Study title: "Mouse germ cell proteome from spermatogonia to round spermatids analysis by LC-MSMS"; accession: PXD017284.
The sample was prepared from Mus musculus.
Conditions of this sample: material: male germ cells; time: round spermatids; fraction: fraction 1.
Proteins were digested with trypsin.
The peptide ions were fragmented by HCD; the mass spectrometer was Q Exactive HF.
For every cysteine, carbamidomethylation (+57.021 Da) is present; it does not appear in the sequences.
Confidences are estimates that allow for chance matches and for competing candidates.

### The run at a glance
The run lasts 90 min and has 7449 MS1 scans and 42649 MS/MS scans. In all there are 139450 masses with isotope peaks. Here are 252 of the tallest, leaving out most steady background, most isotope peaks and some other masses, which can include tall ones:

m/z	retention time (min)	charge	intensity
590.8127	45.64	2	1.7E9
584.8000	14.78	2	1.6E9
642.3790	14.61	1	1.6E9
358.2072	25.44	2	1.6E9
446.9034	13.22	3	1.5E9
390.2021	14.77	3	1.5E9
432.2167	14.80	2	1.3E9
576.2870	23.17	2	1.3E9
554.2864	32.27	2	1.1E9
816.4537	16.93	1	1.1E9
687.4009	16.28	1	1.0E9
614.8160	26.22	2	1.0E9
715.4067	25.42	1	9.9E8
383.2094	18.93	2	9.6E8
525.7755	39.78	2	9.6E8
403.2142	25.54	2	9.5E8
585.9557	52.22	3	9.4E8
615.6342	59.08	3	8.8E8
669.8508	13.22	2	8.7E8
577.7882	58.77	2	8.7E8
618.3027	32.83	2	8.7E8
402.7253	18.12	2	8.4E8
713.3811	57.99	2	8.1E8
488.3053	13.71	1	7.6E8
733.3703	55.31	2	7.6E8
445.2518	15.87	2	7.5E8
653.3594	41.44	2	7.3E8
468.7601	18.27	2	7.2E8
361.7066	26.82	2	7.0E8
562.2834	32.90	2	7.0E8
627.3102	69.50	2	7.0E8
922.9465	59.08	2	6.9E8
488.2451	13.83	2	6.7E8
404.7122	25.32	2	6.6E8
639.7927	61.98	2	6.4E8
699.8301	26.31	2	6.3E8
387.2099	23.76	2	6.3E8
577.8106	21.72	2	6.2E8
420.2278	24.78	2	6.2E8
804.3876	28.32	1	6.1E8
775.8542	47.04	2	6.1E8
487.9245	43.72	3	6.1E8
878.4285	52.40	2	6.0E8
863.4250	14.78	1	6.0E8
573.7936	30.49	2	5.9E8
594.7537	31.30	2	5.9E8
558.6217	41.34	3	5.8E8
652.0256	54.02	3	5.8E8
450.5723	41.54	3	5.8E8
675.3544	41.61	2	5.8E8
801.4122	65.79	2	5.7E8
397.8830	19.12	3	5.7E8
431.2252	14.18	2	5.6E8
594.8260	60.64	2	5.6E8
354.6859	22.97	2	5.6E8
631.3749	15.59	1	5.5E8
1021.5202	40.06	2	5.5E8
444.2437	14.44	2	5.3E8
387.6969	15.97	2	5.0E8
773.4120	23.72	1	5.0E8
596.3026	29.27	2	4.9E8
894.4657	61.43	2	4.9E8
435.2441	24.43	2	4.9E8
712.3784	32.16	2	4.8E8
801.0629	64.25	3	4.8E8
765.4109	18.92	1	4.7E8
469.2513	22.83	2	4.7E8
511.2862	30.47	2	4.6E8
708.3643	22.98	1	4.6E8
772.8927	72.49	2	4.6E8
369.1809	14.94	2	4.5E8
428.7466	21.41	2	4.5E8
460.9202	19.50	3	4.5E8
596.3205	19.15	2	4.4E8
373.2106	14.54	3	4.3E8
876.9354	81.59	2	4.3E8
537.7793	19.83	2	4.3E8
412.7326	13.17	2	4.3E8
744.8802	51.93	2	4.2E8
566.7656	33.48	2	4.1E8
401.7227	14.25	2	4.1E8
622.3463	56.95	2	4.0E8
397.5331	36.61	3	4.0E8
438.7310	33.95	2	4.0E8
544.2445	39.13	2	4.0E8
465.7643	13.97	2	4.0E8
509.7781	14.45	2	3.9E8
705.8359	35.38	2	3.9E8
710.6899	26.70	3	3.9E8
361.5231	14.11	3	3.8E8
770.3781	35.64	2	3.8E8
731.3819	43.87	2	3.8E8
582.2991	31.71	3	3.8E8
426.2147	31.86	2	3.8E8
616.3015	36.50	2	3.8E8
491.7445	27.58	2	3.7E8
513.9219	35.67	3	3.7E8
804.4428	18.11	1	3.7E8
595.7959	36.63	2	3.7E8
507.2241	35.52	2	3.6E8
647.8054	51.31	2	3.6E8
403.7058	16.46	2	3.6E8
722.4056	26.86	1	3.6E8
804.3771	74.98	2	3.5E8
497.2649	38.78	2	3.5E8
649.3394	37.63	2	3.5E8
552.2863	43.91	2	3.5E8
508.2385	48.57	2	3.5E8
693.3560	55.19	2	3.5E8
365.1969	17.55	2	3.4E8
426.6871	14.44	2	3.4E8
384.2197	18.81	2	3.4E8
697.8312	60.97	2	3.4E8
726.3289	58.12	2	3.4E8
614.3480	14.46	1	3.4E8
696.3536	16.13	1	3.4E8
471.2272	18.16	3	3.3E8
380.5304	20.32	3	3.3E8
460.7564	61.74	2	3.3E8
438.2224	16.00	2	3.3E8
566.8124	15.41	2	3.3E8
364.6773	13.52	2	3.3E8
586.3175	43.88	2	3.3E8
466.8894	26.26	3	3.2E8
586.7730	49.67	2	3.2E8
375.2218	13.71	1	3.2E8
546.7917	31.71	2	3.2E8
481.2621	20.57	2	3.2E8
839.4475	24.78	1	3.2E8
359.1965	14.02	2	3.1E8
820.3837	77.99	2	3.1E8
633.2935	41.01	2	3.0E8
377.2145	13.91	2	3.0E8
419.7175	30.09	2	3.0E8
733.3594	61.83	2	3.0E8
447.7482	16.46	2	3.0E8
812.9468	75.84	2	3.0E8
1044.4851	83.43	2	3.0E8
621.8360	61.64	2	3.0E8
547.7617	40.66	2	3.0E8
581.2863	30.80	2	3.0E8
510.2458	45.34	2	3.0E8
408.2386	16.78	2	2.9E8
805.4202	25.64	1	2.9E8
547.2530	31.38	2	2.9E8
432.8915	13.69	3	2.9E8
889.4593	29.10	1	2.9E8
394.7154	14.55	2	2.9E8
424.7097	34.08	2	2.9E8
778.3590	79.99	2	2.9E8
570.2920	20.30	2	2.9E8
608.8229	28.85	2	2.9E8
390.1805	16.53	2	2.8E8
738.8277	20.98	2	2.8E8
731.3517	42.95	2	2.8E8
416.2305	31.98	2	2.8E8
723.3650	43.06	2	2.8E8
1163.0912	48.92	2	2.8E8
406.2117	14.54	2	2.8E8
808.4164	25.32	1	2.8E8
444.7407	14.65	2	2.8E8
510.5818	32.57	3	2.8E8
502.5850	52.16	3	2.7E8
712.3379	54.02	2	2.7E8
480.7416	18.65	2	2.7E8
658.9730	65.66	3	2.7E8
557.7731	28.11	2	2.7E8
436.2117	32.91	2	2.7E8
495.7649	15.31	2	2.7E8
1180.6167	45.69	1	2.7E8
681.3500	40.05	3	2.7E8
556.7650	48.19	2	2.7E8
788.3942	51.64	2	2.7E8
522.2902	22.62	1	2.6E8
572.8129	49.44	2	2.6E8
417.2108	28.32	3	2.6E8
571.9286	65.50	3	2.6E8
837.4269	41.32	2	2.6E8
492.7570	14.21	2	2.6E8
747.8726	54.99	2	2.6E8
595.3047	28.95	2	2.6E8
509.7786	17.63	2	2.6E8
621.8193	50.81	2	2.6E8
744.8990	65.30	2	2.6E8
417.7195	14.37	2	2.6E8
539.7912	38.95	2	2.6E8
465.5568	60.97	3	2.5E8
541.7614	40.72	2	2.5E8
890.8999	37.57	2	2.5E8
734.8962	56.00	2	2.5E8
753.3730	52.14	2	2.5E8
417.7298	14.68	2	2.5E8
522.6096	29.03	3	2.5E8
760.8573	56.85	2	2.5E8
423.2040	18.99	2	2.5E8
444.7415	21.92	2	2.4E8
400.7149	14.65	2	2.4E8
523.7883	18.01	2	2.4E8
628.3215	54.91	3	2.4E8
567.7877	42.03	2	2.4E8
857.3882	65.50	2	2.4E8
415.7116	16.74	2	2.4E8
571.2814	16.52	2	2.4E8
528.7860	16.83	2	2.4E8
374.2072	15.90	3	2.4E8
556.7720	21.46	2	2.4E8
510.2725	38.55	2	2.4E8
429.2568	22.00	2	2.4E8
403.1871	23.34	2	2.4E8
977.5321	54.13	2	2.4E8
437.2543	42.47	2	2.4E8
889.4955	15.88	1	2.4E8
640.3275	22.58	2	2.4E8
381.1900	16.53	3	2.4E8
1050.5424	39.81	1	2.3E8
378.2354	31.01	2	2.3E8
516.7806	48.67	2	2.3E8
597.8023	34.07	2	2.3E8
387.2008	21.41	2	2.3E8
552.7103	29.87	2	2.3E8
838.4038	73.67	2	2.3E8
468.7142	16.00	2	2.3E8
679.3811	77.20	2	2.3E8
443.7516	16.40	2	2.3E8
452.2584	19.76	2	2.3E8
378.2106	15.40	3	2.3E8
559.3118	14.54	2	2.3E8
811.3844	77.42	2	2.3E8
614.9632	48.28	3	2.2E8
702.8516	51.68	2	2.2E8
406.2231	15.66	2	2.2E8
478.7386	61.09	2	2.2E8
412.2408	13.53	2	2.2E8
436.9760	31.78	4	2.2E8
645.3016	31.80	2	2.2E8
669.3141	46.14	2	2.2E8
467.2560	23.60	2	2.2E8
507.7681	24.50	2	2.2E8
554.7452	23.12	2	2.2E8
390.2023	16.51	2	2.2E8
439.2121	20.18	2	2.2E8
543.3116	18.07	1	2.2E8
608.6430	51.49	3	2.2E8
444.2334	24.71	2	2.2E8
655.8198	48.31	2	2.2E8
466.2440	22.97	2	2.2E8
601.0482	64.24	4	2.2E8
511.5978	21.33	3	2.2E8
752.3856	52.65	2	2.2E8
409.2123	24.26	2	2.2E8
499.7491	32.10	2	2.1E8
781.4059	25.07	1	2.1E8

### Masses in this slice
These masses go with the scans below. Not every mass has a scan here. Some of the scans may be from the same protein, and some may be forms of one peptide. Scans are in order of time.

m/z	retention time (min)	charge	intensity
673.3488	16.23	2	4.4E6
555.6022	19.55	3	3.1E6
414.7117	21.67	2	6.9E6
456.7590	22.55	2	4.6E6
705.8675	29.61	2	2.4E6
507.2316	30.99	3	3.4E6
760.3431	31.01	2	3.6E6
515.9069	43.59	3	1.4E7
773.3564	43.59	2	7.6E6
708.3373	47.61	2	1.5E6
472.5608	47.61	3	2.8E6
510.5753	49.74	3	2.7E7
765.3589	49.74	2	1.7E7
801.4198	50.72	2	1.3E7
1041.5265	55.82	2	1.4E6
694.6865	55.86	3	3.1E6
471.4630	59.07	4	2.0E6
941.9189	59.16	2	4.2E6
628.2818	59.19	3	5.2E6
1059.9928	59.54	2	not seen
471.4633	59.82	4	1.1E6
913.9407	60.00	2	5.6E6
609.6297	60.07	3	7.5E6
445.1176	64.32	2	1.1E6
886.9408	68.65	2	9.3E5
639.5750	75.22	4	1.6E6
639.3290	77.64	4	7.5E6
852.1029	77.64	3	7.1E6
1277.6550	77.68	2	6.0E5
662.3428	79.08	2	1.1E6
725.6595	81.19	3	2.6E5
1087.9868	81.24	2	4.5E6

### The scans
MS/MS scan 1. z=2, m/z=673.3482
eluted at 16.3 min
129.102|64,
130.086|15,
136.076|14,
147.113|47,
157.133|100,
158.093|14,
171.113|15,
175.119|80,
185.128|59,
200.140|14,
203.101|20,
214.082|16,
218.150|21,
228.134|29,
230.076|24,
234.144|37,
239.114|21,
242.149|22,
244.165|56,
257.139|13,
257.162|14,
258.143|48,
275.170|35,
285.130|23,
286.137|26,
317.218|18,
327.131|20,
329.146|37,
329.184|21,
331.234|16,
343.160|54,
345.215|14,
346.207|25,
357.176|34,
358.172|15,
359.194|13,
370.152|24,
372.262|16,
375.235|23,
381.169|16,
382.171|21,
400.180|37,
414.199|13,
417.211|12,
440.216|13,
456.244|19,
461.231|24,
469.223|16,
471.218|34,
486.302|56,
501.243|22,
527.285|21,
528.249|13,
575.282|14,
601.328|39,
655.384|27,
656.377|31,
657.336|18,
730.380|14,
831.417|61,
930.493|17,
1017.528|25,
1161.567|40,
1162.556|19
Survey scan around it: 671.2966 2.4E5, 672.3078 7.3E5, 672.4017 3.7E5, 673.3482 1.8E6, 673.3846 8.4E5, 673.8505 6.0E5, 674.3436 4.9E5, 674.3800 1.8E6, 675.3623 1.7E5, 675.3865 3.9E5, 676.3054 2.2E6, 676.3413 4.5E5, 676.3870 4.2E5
Annotated peaks: y1+ (147.113), y2+ (244.165), y3+ (372.262), y4+ (486.302), y5+ (601.328), y7+ (831.417), y8+ (930.493), y9+ (1017.528), y11+ (1161.567), b2+ (185.128), b3+ (242.149), b4+ (329.184), y1-H2O+ (129.102), y1-NH3+ (130.086), y6-NH3++ (357.176), a2+ (157.133), LGS internal (258.143), N(+0.98)NK internal (358.172)
Best candidate: ALGSSVTEN(+0.98)NKPK
Reliability: probable, 95%
Source protein: Transport and Golgi organization protein 1 homolog (Mia3, Q8BI84)

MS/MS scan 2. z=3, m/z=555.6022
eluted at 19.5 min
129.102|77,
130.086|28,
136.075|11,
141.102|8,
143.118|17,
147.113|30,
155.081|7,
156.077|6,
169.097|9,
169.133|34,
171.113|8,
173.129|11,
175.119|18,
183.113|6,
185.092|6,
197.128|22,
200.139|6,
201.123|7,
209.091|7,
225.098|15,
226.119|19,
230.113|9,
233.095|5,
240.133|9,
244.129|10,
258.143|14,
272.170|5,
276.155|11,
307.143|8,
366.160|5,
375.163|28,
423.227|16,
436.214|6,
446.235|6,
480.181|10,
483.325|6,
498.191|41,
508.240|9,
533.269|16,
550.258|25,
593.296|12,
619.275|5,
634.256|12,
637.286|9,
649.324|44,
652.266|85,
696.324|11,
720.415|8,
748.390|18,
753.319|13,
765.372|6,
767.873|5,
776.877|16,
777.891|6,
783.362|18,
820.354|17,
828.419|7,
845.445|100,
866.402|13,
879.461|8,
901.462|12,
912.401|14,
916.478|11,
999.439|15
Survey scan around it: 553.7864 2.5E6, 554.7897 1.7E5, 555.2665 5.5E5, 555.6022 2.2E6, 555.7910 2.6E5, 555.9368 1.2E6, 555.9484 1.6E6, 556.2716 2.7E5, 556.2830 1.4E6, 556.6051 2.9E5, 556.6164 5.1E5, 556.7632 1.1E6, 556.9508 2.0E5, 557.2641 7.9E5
Annotated peaks: y1+ (175.119), y4+ (436.214), y5+ (550.258), y6+ (649.324), y7+ (748.390), y8+ (845.445), y8++ (423.227), y9+ (916.478), b2+ (225.098), b5+ (498.191), b7+ (652.266), b8++ (375.163), b9+ (820.354), y8-NH3+ (828.419), b5-H2O+ (480.181), b7-H2O+ (634.256), b8-H2O++ (366.160), PA-CO internal (141.102), PG internal (155.081), PA internal (169.097), PV-CO internal (169.133), PV internal (197.128), GPA internal (226.119)
Best candidate: HSASDPGPAPVVNSSSR
Reliability: confident, 99%
Source protein: Transport and Golgi organization protein 1 homolog (Mia3, Q8BI84)

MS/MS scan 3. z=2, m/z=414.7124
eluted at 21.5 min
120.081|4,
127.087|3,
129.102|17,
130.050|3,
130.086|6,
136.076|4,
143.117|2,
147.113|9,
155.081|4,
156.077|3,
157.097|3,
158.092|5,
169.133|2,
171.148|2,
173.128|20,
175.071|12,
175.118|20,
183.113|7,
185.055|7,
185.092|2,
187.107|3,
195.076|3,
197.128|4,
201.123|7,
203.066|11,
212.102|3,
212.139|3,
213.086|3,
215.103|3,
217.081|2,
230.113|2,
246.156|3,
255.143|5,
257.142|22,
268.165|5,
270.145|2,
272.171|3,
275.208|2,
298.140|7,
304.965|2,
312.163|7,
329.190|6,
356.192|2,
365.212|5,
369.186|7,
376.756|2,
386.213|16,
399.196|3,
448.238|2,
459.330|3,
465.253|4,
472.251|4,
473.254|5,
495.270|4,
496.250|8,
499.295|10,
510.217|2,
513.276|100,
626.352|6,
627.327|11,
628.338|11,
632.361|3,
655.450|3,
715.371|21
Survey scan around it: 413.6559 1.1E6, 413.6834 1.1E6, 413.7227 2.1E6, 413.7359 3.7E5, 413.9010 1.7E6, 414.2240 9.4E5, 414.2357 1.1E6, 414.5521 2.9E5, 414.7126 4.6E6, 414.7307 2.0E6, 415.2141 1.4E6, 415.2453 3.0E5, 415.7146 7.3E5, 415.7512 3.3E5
Annotated peaks: y1+ (175.118), y2+ (272.171), y3+ (329.190), y5+ (513.276), y5++ (257.142), b2+ (203.066), y1-NH3+ (158.092), y2-NH3+ (255.143), y3-NH3+ (312.163), y4-NH3+ (399.196), y5-H2O+ (495.270), y5-NH3+ (496.250), b2-H2O+ (185.055), b3-H2O+ (298.140), a2+ (175.071), GP-CO internal (127.087), GP internal (155.081), PS-CO internal (157.097), SL-CO internal (173.128), SL-H2O internal (183.113), PS internal (185.092), SL internal (201.123)
Best candidate: DSLPSGPR
Reliability: confident, 99%
Source protein: Transport and Golgi organization protein 1 homolog (Mia3, Q8BI84)

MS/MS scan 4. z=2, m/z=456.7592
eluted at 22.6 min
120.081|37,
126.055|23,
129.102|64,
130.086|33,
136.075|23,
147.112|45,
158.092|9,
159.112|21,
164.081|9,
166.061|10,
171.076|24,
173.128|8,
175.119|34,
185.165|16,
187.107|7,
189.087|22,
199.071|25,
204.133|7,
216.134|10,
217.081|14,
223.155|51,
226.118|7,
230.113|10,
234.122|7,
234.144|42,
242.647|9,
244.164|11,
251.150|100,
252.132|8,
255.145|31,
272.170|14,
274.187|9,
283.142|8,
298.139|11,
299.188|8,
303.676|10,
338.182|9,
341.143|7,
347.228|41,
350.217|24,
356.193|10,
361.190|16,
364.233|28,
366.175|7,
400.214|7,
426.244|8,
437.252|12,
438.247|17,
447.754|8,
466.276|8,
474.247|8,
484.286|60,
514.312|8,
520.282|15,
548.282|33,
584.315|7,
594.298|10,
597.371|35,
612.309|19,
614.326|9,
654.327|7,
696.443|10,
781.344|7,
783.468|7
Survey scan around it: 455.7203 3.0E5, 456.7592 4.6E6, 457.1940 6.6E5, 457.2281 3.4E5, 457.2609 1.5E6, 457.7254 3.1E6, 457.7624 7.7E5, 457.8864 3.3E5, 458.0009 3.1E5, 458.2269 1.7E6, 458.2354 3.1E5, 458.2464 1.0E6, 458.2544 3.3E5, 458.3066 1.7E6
Annotated peaks: y1+ (147.112), y2+ (234.144), y3+ (347.228), y4+ (484.286), y4++ (242.647), y5+ (597.371), y5++ (299.188), y6+ (696.443), y7+ (783.468), b2+ (217.081), y1-H2O+ (129.102), y1-NH3+ (130.086), y2-H2O+ (216.134), y4-H2O+ (466.276), b2-H2O+ (199.071), b3-H2O+ (298.139), b5-H2O+ (548.282), a2+ (189.087), precursor-H2O++ (447.754), HIS internal (338.182), VIH internal (350.217), IHI internal (364.233), SVIH internal (437.252)
Best candidate: ESVIHISK
Reliability: confident, 99%
Source protein: Transport and Golgi organization protein 1 homolog (Mia3, Q8BI84) (or a close relative)

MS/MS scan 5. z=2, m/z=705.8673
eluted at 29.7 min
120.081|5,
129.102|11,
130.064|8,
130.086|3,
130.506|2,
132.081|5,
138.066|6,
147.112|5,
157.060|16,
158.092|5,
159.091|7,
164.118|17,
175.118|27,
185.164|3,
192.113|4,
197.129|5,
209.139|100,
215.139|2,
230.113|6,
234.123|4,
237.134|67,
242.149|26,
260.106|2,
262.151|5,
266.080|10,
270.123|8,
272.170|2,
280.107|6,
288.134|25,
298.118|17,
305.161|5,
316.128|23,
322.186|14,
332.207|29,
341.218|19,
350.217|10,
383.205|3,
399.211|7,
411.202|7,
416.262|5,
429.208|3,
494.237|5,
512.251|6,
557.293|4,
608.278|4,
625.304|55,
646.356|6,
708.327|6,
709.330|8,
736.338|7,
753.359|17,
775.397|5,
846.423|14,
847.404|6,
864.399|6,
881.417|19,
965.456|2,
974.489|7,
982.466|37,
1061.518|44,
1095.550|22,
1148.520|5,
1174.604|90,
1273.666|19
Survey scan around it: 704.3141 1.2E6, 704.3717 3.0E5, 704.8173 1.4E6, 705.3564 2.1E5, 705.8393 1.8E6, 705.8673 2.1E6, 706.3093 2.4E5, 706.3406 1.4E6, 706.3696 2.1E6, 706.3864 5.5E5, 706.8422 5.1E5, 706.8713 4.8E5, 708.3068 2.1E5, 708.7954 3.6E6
Annotated peaks: y1+ (175.118), y3+ (416.262), y5+ (646.356), y6+ (775.397), y7+ (846.423), y8+ (974.489), y9+ (1061.518), y10+ (1174.604), y11+ (1273.666), b2+ (237.134), b3+ (350.217), b7++ (383.205), y1-NH3+ (158.092), b3-H2O+ (332.207), a2+ (209.139), LQ internal (242.149)
Best candidate: HVISQAETELQR
Reliability: confident, 99%
Source protein: CBY1-interacting BAR domain-containing protein 1 (Cibar1, Q8BP22)

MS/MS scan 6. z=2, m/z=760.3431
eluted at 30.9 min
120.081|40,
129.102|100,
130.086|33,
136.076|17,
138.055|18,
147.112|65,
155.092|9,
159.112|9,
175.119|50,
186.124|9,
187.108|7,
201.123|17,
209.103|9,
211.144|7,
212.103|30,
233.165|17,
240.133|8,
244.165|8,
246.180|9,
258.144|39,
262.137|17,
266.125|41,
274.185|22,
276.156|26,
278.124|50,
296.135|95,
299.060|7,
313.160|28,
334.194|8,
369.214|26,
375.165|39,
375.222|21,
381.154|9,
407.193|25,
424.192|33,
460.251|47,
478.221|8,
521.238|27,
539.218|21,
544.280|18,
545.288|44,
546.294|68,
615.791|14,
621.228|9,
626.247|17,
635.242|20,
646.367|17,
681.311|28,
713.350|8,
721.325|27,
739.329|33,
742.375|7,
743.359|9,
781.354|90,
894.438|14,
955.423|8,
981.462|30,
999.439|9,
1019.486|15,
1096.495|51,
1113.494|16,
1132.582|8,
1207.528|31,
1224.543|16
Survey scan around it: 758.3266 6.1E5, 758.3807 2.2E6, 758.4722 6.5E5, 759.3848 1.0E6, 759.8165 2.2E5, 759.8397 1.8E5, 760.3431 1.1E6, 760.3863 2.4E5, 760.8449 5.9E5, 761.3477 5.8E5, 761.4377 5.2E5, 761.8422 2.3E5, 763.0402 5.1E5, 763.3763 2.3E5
Annotated peaks: y1+ (147.112), y2+ (276.156), y3+ (407.193), y4+ (521.238), y6+ (781.354), y7+ (894.438), y8+ (981.462), y9+ (1096.495), y10+ (1224.543), y11++ (681.311), b3+ (296.135), b4+ (424.192), b5+ (539.218), b6+ (626.247), b7+ (739.329), b9+ (999.439), b10+ (1113.494), y1-H2O+ (129.102), y1-NH3+ (130.086), y2-H2O+ (258.144), y10-NH3+ (1207.528), b3-H2O+ (278.124), b7-H2O+ (721.325), SL internal (201.123), AH internal (209.103), LP internal (211.144), HQ internal (266.125), PYN internal (375.165), HQN(+0.98) internal (381.154), Y immonium (136.076)
Best candidate: SAHQN(+0.98)SLPYNMEK
Reliability: confident, 99%
Source protein: Transport and Golgi organization protein 1 homolog (Mia3, Q8BI84)

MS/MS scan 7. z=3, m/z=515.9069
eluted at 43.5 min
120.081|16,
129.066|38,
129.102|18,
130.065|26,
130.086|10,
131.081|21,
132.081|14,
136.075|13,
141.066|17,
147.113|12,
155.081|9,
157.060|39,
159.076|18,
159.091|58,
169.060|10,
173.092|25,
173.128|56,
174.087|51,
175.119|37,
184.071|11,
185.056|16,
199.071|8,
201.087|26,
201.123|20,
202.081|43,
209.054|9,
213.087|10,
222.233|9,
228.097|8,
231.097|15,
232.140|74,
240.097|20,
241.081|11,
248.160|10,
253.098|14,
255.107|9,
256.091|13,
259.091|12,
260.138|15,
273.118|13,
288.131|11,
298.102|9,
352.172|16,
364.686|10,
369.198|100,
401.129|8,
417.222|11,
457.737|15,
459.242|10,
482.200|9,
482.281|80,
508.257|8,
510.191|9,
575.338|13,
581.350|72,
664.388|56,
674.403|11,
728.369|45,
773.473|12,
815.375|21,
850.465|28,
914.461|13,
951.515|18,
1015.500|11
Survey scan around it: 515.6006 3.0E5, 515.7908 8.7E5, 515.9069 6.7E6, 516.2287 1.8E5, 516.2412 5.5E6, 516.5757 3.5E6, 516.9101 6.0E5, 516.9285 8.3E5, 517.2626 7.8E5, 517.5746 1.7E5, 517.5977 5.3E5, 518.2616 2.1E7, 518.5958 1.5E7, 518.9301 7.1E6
Annotated peaks: y1+ (175.119), y2+ (232.140), y3+ (369.198), y4+ (482.281), y5+ (581.350), y7+ (914.461), y7++ (457.737), y8+ (1015.500), y8++ (508.257), b2+ (202.081), b3+ (273.118), y3-NH3+ (352.172), y6-CH4SO+ (664.388), y7-CH4SO+ (850.465), y8-CH4SO+ (951.515), b2-H2O+ (184.071), b2-NH3+ (185.056), b3-H2O+ (255.107), b3-NH3+ (256.091), a2+ (174.087), SA-CO internal (131.081), SA-H2O internal (141.066), SA internal (159.076), AE-CO internal (173.092), AE internal (201.087), ET-H2O internal (213.087), ET internal (231.097), EE-H2O internal (241.081), EE internal (259.091), TW-CO internal (260.138), TW internal (288.131), W immonium (159.091)
Best candidate: NSAEETWM(+15.99)VIHGR
Reliability: confident, 99%
Source protein: Cytochrome b5 type B (Cyb5b, Q9CQX2)

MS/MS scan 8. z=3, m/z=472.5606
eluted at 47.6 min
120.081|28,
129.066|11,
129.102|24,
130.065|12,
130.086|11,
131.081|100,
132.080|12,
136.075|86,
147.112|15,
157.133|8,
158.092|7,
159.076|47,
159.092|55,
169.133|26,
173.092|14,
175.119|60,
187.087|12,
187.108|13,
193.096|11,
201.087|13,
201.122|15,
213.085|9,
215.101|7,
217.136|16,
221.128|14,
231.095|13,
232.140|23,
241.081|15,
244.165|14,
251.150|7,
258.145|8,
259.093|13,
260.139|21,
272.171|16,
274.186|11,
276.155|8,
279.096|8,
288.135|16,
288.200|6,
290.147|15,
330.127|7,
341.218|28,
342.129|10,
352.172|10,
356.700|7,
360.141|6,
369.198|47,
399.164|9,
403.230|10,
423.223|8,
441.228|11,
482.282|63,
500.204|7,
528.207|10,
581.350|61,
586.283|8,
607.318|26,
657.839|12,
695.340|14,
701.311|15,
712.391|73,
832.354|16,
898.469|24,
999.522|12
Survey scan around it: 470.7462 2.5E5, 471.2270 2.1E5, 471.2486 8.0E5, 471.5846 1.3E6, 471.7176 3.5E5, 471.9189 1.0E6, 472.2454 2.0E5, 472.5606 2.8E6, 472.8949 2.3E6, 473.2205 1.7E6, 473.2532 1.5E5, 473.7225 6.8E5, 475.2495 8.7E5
Against scan 7, the neutral mass is about 130.04 Da lighter. Recurring here: that scan's y1+, y2+, y3+, y4+ and y5+.
Annotated peaks: y1+ (175.119), y2+ (232.140), y3+ (369.198), y4+ (482.282), y5+ (581.350), y6+ (712.391), y6++ (356.700), y7+ (898.469), y8+ (999.522), b2+ (159.076), y1-NH3+ (158.092), y3-NH3+ (352.172), y7-NH3++ (441.228), a2+ (131.081), AE-CO internal (173.092), AE internal (201.087), ET-H2O internal (213.085), ET internal (231.095), EE-H2O internal (241.081), IH internal (251.150), EE internal (259.093), TW-CO internal (260.139), TW internal (288.135), AEE internal (330.127), EET-H2O internal (342.129), EET internal (360.141), W immonium (159.092)
Best candidate: SAEETWMVIHGR
Reliability: confident, 99%
Source protein: Cytochrome b5 type B (Cyb5b, Q9CQX2)

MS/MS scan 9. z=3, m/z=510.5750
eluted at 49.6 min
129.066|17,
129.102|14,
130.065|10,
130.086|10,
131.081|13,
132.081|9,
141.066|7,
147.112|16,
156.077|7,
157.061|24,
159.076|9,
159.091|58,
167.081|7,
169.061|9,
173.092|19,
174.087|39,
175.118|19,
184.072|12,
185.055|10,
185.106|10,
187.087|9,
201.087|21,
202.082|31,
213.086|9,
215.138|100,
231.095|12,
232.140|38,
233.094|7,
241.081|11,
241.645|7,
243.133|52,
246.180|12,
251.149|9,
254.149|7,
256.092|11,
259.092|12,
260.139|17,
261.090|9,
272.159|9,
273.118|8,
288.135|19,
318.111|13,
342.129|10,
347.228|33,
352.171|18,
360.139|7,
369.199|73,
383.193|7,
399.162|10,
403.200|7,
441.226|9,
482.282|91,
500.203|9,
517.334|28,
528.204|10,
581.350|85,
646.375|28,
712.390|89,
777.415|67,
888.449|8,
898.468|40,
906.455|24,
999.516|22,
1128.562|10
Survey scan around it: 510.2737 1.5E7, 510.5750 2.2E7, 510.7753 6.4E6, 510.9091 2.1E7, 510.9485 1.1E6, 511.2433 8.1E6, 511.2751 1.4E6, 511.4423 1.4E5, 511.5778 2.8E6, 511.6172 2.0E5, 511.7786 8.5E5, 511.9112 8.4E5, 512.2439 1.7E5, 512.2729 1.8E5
Against scan 7, the neutral mass is about 16.00 Da lighter. Shared peaks include scan 7's b2+, b3+, y1+, y2+, y3+, y4+ and y5+. Shifted by that mass: that scan's y7+ to 898.468, y8+ to 999.516.
Annotated peaks: y1+ (175.118), y2+ (232.140), y3+ (369.199), y4+ (482.282), y4++ (241.645), y5+ (581.350), y6+ (712.390), y7+ (898.468), y8+ (999.516), y9+ (1128.562), b2+ (202.082), b3+ (273.118), y3-NH3+ (352.171), y7-NH3++ (441.226), b2-H2O+ (184.072), b2-NH3+ (185.055), b3-NH3+ (256.092), a2+ (174.087), SA-CO internal (131.081), SA-H2O internal (141.066), SA internal (159.076), AE-CO internal (173.092), AE internal (201.087), ET-H2O internal (213.086), ET internal (231.095), EE-H2O internal (241.081), IH internal (251.149), EE internal (259.092), TW-CO internal (260.139), TW internal (288.135), EET-H2O internal (342.129), EET internal (360.139), W immonium (159.091)
Best candidate: NSAEETWMVIHGR
Reliability: confident, 99%
Source protein: Cytochrome b5 type B (Cyb5b, Q9CQX2)
Further peaks fit a co-eluting peptide: LEMEGITVK (2+, m/z 510.28): y1+ (147.112), b2+ (243.133), y2+ (246.180), y3+ (347.228), y5+ (517.334), y6+ (646.375), y7+ (777.415), y8+ (906.455)

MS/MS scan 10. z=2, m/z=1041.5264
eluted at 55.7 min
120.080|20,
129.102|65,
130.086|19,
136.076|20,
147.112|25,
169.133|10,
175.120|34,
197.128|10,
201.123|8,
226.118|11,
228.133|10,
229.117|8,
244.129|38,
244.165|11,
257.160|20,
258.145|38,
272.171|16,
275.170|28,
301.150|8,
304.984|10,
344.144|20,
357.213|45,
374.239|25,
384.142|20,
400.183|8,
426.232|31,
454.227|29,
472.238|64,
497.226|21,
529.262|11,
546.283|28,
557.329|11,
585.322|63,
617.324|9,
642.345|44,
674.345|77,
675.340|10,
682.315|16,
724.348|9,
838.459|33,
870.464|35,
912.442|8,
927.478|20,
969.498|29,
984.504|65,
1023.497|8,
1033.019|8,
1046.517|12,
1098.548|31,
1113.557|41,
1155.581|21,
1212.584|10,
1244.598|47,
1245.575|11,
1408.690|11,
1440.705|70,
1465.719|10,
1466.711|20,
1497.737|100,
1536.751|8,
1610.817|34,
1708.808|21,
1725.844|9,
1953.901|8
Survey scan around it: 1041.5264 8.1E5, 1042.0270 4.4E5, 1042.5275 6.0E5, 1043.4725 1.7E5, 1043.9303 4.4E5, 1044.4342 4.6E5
Annotated peaks: y1+ (147.112), y2+ (275.170), y3+ (374.239), y5+ (546.283), y6+ (617.324), y7+ (674.345), y9+ (870.464), y10+ (927.478), y11+ (984.504), y12+ (1113.557), y13+ (1244.598), y15+ (1440.705), y16+ (1497.737), y17+ (1610.817), y18+ (1725.844), b2+ (244.129), b3+ (357.213), b4+ (472.238), b5+ (585.322), b6+ (642.345), b8+ (838.459), b9+ (969.498), b10+ (1098.548), b11+ (1155.581), b12+ (1212.584), b14+ (1408.690), b15+ (1465.719), b16+ (1536.751), b18+ (1708.808), y1-H2O+ (129.102), y1-NH3+ (130.086), y2-H2O+ (257.160), y2-NH3+ (258.145), y5-NH3+ (529.262), b2-H2O+ (226.118), b4-H2O+ (454.227), a5+ (557.329), precursor-NH3++ (1033.019), PV-CO internal (169.133), PV internal (197.128), DI-CO internal (201.123), VQ internal (228.133), DI internal (229.117), DID internal (344.144), GDVQ internal (400.183)
Best candidate: KDIDLGPVMEGGPVGAGDVQK
Reliability: confident, 99%
Source protein: Transport and Golgi organization protein 1 homolog (Mia3, Q8BI84)

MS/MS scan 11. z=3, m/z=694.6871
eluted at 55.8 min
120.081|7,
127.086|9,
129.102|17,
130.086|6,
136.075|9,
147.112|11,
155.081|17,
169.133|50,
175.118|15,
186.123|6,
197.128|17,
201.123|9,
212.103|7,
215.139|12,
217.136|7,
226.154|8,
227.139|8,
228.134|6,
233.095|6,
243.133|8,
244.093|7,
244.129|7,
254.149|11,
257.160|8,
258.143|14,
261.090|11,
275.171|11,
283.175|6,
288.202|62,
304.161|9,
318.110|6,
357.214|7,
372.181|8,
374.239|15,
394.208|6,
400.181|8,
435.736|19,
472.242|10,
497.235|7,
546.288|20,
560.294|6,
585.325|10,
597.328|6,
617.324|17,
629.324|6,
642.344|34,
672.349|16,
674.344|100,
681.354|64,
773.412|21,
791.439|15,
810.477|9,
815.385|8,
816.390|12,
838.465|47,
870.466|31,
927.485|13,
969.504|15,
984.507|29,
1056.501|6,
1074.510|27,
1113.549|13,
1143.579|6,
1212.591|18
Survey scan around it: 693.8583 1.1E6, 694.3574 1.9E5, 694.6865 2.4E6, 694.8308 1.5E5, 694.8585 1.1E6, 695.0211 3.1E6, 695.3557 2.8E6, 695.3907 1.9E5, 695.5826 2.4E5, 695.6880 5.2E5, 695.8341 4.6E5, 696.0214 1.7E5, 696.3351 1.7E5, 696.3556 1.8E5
The same neutral mass as scan 10, in a different charge state and at about the same time. Shared peaks include that scan's y3+, y5+, y6+, y7+, y9+, y10+, y11+ and y12+.
Annotated peaks: y1+ (147.112), y2+ (275.171), y3+ (374.239), y5+ (546.288), y6+ (617.324), y7+ (674.344), y8+ (773.412), y9+ (870.466), y9++ (435.736), y10+ (927.485), y11+ (984.507), y12+ (1113.549), b2+ (244.129), b3+ (357.214), b4+ (472.242), b5+ (585.325), b6+ (642.344), b8+ (838.465), b9+ (969.504), b12+ (1212.591), y1-H2O+ (129.102), y1-NH3+ (130.086), y2-H2O+ (257.160), y2-NH3+ (258.143), GP-CO internal (127.086), GP internal (155.081), PV-CO internal (169.133), PV internal (197.128), GGP internal (212.103), VQ internal (228.134), ME-CO internal (233.095), EGG internal (244.093), GPV internal (254.149), ME internal (261.090), MEG internal (318.110), GDVQ internal (400.181), PVGAGD internal (497.235)
Best candidate: KDIDLGPVMEGGPVGAGDVQK
Reliability: confident, 99%
Source protein: Transport and Golgi organization protein 1 homolog (Mia3, Q8BI84)

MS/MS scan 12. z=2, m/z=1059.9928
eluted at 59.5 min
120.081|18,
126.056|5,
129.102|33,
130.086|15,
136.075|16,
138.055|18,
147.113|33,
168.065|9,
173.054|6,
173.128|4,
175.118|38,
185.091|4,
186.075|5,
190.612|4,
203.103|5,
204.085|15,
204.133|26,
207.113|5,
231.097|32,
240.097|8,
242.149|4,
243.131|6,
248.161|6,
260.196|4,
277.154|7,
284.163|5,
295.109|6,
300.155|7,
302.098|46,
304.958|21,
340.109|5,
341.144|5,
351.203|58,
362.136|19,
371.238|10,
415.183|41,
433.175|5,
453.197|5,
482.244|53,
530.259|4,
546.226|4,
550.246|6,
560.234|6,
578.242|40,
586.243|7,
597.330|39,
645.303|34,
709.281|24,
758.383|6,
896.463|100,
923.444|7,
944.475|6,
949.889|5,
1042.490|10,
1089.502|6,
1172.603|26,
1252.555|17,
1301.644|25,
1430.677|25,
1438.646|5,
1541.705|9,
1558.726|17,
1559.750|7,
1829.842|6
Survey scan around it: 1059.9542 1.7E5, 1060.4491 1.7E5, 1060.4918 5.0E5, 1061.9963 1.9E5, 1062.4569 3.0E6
Annotated peaks: y1+ (175.118), y3+ (371.238), y5+ (597.330), y8+ (896.463), y9++ (530.259), y10+ (1172.603), y11+ (1301.644), y12+ (1430.677), y13+ (1558.726), b2+ (231.097), b3+ (362.136), b4+ (433.175), y9-NH3+ (1042.490), y13-NH3+ (1541.705), a2+ (203.103), Y immonium (136.075)
Best candidate: TEMAQQEEIYPAMPEPVR
Reliability: confident, 99%
Source protein: DNA topoisomerase 3-alpha (Top3a, O70157)

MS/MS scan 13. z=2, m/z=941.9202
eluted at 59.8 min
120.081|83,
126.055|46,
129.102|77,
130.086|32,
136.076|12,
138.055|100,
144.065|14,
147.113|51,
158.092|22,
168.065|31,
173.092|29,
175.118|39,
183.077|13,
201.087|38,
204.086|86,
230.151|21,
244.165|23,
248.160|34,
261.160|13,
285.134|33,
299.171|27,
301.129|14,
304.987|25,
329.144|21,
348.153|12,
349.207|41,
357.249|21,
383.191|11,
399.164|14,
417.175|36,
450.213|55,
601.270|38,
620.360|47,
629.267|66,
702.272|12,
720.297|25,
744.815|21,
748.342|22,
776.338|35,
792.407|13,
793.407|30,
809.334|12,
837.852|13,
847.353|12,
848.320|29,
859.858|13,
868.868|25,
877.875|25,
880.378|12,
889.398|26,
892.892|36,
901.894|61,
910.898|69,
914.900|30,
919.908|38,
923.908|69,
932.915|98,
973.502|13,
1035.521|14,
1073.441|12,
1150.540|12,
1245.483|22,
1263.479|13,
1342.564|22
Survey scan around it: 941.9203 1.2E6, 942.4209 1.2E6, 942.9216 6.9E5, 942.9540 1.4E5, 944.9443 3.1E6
Annotated peaks: y1+ (147.113), y2+ (248.160), y3+ (349.207), y6+ (620.360), y8+ (792.407), y10+ (1035.521), b2+ (201.087), b3+ (348.153), b7+ (848.320), b11+ (1263.479), b16++ (868.868), y1-H2O+ (129.102), y1-NH3+ (130.086), y2-H2O+ (230.151), b2-H2O+ (183.077), b4-H2O+ (417.175), b11-H2O+ (1245.483), b13-H2O++ (702.272), b15-H2O++ (809.334), b16-H2O++ (859.858), a2+ (173.092), precursor-H2O++ (932.915), F immonium (120.081)
Best candidate: EAFSLFDKDGDGTITTK with a calcium ion in place of two protons (+37.947 Da) (unlocalised)
Reliability: probable, 90%
Source protein: Calmodulin-1 (Calm1, P0DP26)

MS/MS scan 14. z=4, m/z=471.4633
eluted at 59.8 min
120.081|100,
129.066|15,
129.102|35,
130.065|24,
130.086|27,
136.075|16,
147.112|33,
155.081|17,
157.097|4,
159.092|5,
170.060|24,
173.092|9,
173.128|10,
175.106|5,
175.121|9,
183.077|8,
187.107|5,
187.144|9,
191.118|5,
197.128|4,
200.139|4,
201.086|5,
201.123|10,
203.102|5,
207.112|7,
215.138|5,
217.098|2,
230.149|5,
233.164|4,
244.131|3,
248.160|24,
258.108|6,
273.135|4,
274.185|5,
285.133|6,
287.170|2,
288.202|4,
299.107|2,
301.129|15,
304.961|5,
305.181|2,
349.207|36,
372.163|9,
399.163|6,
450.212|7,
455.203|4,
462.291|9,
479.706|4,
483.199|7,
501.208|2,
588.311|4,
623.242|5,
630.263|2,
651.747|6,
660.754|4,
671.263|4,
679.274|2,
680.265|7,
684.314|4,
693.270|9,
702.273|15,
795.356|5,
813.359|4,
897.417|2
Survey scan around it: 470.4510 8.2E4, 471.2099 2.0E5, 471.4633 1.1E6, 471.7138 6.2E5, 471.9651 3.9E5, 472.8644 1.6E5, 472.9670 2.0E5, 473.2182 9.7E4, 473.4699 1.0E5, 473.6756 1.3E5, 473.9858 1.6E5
Annotated peaks: y1+ (147.112), y2+ (248.160), y3+ (349.207), y3++ (175.106), y4+ (462.291), b2+ (201.086), b12++ (660.754), y1-H2O+ (129.102), y1-NH3+ (130.086), y2-H2O+ (230.149), b2-H2O+ (183.077), b11-H2O++ (623.242), b12-H2O++ (651.747), b13-H2O++ (702.273), a2+ (173.092), SL-CO internal (173.128), TI-CO internal (187.144), TI-H2O internal (197.128), SL internal (201.123), TT internal (203.102), TI internal (215.138), DK internal (244.131), F immonium (120.081)
Best candidate: EAFSLFDKDGDGTITTK and a calcium ion in place of two protons (+37.947 Da), position not fixed by the fragments
Reliability: possible, 40%
Source protein: Calmodulin-1 (Calm1, P0DP26), if the peptide is right

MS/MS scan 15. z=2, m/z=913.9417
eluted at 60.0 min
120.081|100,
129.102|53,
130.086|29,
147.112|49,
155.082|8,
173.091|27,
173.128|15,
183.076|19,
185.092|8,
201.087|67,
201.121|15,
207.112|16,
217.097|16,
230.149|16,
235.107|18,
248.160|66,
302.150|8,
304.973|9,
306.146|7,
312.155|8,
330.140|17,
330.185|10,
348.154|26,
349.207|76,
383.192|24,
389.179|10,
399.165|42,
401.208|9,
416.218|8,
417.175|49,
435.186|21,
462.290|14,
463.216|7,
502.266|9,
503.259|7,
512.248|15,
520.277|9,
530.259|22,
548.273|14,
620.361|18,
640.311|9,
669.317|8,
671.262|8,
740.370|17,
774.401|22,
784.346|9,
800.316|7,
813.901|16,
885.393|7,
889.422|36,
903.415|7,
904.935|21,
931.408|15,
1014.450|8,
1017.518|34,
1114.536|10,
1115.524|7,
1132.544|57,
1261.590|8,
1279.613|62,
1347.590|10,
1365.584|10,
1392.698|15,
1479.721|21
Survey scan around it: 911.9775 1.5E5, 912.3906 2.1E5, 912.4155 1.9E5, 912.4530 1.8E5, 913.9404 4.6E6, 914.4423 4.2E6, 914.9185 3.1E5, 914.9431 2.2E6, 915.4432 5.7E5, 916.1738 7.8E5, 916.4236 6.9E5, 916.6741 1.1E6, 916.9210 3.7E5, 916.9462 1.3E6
Compared with scan 13, the neutral mass is about 55.96 Da lighter. Shared peaks include that scan's b2+, b3+, y1+, y2+, y3+ and y6+.
Annotated peaks: y1+ (147.112), y2+ (248.160), y3+ (349.207), y4+ (462.290), y6+ (620.361), y8+ (774.401), y9+ (889.422), y10+ (1017.518), y11+ (1132.544), y12+ (1279.613), y12++ (640.311), y13+ (1392.698), y14+ (1479.721), y14++ (740.370), y15++ (813.901), b2+ (201.087), b3+ (348.154), b4+ (435.186), b5+ (548.273), b13+ (1365.584), y1-H2O+ (129.102), y1-NH3+ (130.086), y2-H2O+ (230.149), y11-H2O+ (1114.536), y11-NH3+ (1115.524), b2-H2O+ (183.076), b3-H2O+ (330.140), b4-H2O+ (417.175), b5-H2O+ (530.259), b13-H2O+ (1347.590), a2+ (173.091), a5+ (520.277), precursor-H2O++ (904.935), SL-CO internal (173.128), SL internal (201.121), FS-CO internal (207.112), FS-H2O internal (217.097), FS internal (235.107), AFS internal (306.146), SLFD internal (463.216), F immonium (120.081)
Best candidate: EAFSLFDKDGD(-18.01)GTITTK
Reliability: probable, 85%
Source protein: Calmodulin-1 (Calm1, P0DP26)

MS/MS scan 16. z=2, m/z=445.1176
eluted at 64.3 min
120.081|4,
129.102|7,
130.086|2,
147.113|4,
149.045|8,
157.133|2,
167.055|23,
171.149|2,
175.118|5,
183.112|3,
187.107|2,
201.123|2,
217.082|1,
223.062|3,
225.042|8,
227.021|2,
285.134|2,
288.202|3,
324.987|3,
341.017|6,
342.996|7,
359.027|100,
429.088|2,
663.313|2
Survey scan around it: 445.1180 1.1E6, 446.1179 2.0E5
Annotated peaks: -
Best candidate: no reliable match

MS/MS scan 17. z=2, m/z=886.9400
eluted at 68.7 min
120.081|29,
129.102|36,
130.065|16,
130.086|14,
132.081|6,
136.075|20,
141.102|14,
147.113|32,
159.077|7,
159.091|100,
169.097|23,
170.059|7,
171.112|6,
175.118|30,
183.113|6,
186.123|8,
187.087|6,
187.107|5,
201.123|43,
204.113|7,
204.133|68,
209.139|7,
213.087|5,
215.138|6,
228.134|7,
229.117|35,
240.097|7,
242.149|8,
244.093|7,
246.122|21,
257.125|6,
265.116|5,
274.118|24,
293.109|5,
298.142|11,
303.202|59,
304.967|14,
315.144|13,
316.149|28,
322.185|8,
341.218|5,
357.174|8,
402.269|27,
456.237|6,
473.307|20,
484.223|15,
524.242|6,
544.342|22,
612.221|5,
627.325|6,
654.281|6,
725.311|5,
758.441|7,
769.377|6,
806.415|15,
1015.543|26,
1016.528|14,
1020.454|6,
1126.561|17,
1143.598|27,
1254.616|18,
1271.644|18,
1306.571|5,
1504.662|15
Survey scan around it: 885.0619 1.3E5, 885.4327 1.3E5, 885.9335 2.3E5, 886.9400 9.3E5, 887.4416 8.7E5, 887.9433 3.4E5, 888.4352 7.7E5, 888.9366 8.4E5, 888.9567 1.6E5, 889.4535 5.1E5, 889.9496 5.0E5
Annotated peaks: y1+ (147.113), y2+ (204.133), y3+ (303.202), y4+ (402.269), y5+ (473.307), y6+ (544.342), y8+ (758.441), y10+ (1015.543), y11+ (1143.598), y12+ (1271.644), b2+ (229.117), b3+ (316.149), y1-H2O+ (129.102), y1-NH3+ (130.086), y2-H2O+ (186.123), y2-NH3+ (187.107), y11-NH3+ (1126.561), y12-H2O++ (627.325), b3-H2O+ (298.142), a2+ (201.123), VA internal (171.112), VAA internal (242.149), QD internal (244.093), SW-CO internal (246.122), QQ internal (257.125), SW internal (274.118), WQ internal (315.144), VAAV internal (341.218), DVAA internal (357.174), W immonium (159.091)
Best candidate: N(+0.98)LSWQQEQDVAAVVGK
Reliability: confident, 98%
Source protein: Transport and Golgi organization protein 1 homolog (Mia3, Q8BI84)

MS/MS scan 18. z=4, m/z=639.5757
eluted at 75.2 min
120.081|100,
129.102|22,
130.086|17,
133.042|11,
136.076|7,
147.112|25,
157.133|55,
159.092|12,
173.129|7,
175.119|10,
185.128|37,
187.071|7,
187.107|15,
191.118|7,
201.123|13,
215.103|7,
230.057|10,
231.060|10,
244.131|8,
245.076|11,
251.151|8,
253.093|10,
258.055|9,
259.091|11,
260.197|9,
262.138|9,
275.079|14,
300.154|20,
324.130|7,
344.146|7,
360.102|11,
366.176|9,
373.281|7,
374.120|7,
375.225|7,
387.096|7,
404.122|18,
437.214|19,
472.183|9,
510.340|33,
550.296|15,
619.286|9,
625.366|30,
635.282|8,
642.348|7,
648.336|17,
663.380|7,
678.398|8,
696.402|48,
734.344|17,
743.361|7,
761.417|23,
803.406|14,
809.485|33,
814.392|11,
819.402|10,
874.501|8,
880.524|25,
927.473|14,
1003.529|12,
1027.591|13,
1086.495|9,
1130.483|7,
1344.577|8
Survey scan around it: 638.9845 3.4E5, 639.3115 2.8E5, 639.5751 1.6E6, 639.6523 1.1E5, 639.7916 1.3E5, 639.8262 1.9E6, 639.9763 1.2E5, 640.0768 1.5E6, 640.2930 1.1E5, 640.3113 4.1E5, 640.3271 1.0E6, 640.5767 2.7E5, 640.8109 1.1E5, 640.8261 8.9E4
Annotated peaks: y1+ (147.112), y2+ (260.197), y3+ (373.281), y4+ (510.340), y5+ (625.366), y6+ (696.402), y7+ (809.485), y8+ (880.524), y9+ (1027.591), b2+ (185.128), b3+ (300.154), b6+ (642.348), b8+ (814.392), b9+ (927.473), y1-H2O+ (129.102), y1-NH3+ (130.086), a2+ (157.133), AD internal (187.071), DV-CO internal (187.107), DV internal (215.103), DD internal (231.060), DK internal (244.131), DE internal (245.076), HL internal (251.151), N(+0.98)H internal (253.093), EE internal (259.091), AN(+0.98)H internal (324.130), LDD internal (344.146), DDE internal (360.102), N(+0.98)HL internal (366.176), DEE internal (374.120), LAN(+0.98)H internal (437.214), F immonium (120.081)
Best candidate: LADVDKDGLLDDEEFALAN(+0.98)HLIK
Reliability: confident, 99%
Source protein: EH domain-containing protein 1 (Ehd1, Q9WVK4)

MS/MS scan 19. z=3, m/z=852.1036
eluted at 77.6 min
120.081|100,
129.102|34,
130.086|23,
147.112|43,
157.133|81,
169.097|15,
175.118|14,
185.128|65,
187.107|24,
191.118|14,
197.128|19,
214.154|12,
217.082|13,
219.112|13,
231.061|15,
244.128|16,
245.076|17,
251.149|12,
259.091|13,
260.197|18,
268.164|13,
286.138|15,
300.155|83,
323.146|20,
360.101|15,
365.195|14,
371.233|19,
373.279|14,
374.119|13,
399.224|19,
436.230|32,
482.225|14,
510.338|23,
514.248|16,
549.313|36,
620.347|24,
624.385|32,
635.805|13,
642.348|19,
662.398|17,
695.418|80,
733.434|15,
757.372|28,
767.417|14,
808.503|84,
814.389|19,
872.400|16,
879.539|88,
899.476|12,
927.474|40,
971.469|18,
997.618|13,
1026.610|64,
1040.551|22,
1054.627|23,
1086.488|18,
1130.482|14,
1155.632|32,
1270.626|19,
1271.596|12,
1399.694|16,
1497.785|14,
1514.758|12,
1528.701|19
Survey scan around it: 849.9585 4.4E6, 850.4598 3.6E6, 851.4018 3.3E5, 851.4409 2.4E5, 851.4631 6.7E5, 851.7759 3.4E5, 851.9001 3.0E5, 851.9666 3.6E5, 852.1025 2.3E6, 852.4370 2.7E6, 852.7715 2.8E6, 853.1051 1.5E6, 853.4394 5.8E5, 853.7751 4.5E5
Against scan 18, the neutral mass is about 0.98 Da lighter. Shared peaks include scan 18's b3+, b6+, b8+, b9+, y1+, y2+, y3+ and y4+. Moved by the same mass: that scan's y5+ to 624.385, y6+ to 695.418, y7+ to 808.503, y8+ to 879.539, y9+ to 1026.610.
Annotated peaks: y1+ (147.112), y2+ (260.197), y3+ (373.279), y4+ (510.338), y5+ (624.385), y6+ (695.418), y7+ (808.503), y8+ (879.539), y9+ (1026.610), y13+ (1514.758), y16++ (899.476), b2+ (185.128), b3+ (300.155), b4+ (399.224), b5+ (514.248), b6+ (642.348), b7+ (757.372), b8+ (814.389), b9+ (927.474), b10+ (1040.551), b12+ (1270.626), b12++ (635.805), b14+ (1528.701), y1-H2O+ (129.102), y1-NH3+ (130.086), a2+ (157.133), FA-CO internal (191.118), DE-CO internal (217.082), FA internal (219.112), DD internal (231.061), DK internal (244.128), DE internal (245.076), HL internal (251.149), EE internal (259.091), ADV internal (286.138), ANH internal (323.146), DDE internal (360.101), NHL internal (365.195), DEE internal (374.119), LANH internal (436.230), F immonium (120.081)
Best candidate: LADVDKDGLLDDEEFALANHLIK
Reliability: confident, 99%
Source protein: EH domain-containing protein 1 (Ehd1, Q9WVK4)

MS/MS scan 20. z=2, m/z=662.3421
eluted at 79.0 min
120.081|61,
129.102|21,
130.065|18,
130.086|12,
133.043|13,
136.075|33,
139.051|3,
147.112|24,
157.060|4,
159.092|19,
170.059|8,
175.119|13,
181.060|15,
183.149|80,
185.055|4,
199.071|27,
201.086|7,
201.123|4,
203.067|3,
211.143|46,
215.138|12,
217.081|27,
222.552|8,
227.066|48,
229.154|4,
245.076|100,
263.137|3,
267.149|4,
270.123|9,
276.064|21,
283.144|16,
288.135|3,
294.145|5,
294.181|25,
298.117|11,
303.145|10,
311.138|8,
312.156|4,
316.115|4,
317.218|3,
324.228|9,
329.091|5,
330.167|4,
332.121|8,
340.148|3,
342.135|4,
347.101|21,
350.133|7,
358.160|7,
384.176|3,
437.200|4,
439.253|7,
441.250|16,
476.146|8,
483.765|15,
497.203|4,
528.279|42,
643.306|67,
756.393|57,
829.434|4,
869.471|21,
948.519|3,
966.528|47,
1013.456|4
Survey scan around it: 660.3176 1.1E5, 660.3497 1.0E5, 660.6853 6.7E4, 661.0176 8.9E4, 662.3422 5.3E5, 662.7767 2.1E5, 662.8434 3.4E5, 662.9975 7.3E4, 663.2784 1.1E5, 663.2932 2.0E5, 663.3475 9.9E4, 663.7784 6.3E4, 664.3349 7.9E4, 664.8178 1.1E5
Annotated peaks: y1+ (147.112), y2+ (294.181), y3+ (441.250), y4+ (528.279), y5+ (643.306), y6+ (756.393), y7+ (869.471), y8+ (966.528), y8++ (483.765), b2+ (245.076), b3+ (358.160), y1-H2O+ (129.102), y1-NH3+ (130.086), y8-H2O+ (948.519), b2-H2O+ (227.066), b3-H2O+ (340.148), b4-H2O+ (437.200), a2+ (217.081), a3+ (330.167), LP-CO internal (183.149), N(+0.98)S-H2O internal (185.055), N(+0.98)S internal (203.067), LP internal (211.143), LPI internal (324.228), N(+0.98)SF-H2O internal (332.121), N(+0.98)SF internal (350.133), DLPI internal (439.253), N(+0.98)SFF internal (497.203), F immonium (120.081)
Best candidate: EDLPIIN(+0.98)SFFK
Reliability: confident, 99%
Source protein: Transport and Golgi organization protein 1 homolog (Mia3, Q8BI84)

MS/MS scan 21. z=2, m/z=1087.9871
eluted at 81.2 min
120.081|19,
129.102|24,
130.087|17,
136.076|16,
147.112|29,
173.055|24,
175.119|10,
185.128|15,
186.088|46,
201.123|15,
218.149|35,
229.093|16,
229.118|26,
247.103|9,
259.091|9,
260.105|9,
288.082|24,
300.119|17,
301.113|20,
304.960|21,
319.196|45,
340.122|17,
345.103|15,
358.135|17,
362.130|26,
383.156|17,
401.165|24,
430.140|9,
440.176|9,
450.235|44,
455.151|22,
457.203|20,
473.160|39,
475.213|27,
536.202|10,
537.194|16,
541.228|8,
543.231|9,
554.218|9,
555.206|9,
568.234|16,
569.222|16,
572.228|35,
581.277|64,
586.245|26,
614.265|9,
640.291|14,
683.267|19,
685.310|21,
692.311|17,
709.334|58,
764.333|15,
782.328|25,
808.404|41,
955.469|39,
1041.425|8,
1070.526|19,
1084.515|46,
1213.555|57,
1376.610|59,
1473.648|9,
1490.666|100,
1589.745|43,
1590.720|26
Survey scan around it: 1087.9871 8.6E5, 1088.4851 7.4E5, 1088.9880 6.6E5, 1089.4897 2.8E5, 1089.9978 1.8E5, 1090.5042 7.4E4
Annotated peaks: y1+ (147.112), y2+ (218.149), y3+ (319.196), y4+ (450.235), y5+ (581.277), y6+ (709.334), y7+ (808.404), y8+ (955.469), y9+ (1084.515), y10+ (1213.555), y11+ (1376.610), y12+ (1490.666), b2+ (229.118), b4+ (401.165), b6+ (586.245), b7+ (685.310), y1-H2O+ (129.102), y1-NH3+ (130.087), y6-NH3+ (692.311), y12-NH3+ (1473.648), b4-H2O+ (383.156), b5-H2O+ (440.176), b6-H2O+ (568.234), b6-NH3+ (569.222), b8-NH3+ (782.328), a2+ (201.123), DG internal (173.055), GQ internal (186.088), EE internal (259.091), QM internal (260.105), DGD internal (288.082), DGQ internal (301.113), DGDG internal (345.103), GDGQ internal (358.135), F immonium (120.081), Y immonium (136.076)
Best candidate: IDGDGQVNYEEFVQMMTAK
Reliability: confident, 99%
Source protein: Calmodulin-1 (Calm1, P0DP26)

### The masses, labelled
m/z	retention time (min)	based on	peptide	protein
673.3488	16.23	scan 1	ALGSSVTEN(+0.98)NKPK	Mia3
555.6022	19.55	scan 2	HSASDPGPAPVVNSSSR	Mia3
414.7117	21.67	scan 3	DSLPSGPR	Mia3
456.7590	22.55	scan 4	ESVIHISK	Mia3 (or a close relative)
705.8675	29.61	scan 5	HVISQAETELQR	Cibar1
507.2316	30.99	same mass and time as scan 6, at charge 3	SAHQN(+0.98)SLPYNMEK	Mia3
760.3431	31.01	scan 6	SAHQN(+0.98)SLPYNMEK	Mia3
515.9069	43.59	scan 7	NSAEETWM(+15.99)VIHGR	Cyb5b
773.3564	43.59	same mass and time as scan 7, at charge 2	NSAEETWM(+15.99)VIHGR	Cyb5b
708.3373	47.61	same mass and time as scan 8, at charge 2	SAEETWMVIHGR	Cyb5b
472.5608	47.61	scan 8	SAEETWMVIHGR	Cyb5b
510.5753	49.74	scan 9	NSAEETWMVIHGR	Cyb5b
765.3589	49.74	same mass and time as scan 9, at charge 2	NSAEETWMVIHGR	Cyb5b
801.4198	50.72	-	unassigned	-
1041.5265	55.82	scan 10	KDIDLGPVMEGGPVGAGDVQK	Mia3
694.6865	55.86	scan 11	KDIDLGPVMEGGPVGAGDVQK	Mia3
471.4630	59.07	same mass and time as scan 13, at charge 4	EAFSLFDKDGDGTITTK and a calcium ion in place of two protons (+37.947 Da), position not fixed by the fragments	Calm1
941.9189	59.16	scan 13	EAFSLFDKDGDGTITTK, carrying a calcium ion in place of two protons (+37.947 Da) at an undetermined site	Calm1
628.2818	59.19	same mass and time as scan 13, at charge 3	EAFSLFDKDGDGTITTK and a calcium ion in place of two protons (+37.947 Da), position not fixed by the fragments	Calm1
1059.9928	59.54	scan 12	TEMAQQEEIYPAMPEPVR	Top3a
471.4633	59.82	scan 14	EAFSLFDKDGDGTITTK and a calcium ion in place of two protons (+37.947 Da), position not fixed by the fragments (only a guess)	Calm1, if the peptide is right
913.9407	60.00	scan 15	EAFSLFDKDGD(-18.01)GTITTK	Calm1
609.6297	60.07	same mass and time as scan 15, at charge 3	EAFSLFDKDGD(-18.01)GTITTK	Calm1
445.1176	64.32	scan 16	unassigned	-
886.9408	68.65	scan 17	N(+0.98)LSWQQEQDVAAVVGK	Mia3
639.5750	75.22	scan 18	LADVDKDGLLDDEEFALAN(+0.98)HLIK	Ehd1
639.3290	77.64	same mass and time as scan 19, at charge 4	LADVDKDGLLDDEEFALANHLIK	Ehd1
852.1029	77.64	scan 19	LADVDKDGLLDDEEFALANHLIK	Ehd1
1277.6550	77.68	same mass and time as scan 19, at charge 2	LADVDKDGLLDDEEFALANHLIK	Ehd1
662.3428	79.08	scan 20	EDLPIIN(+0.98)SFFK	Mia3
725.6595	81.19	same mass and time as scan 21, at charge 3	IDGDGQVNYEEFVQMMTAK	Calm1
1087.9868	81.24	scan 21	IDGDGQVNYEEFVQMMTAK	Calm1

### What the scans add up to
- Scans 1, 2, 3, 4, 6, 10, 11, 17 and 20: 8 peptides of Transport and Golgi organization protein 1 homolog (Mia3, Q8BI84). These scans cover residues 515-522, 546-558, 631-646, 901-911, 942-954, 1134-1154, 1751-1767 and 1901-1908 of its 1930 residues. 1 of the peptides could also come from a close relative.
- Scans 7, 8 and 9: 2 peptides of Cytochrome b5 type B (Cyb5b, Q9CQX2). These scans cover residues 32-44 of its 146 residues.
- Scans 13, 15 and 21: 2 peptides of Calmodulin-1 (Calm1, P0DP26). These scans cover residues 15-31 and 131-149 of its 149 residues. Scan 14 may belong here too.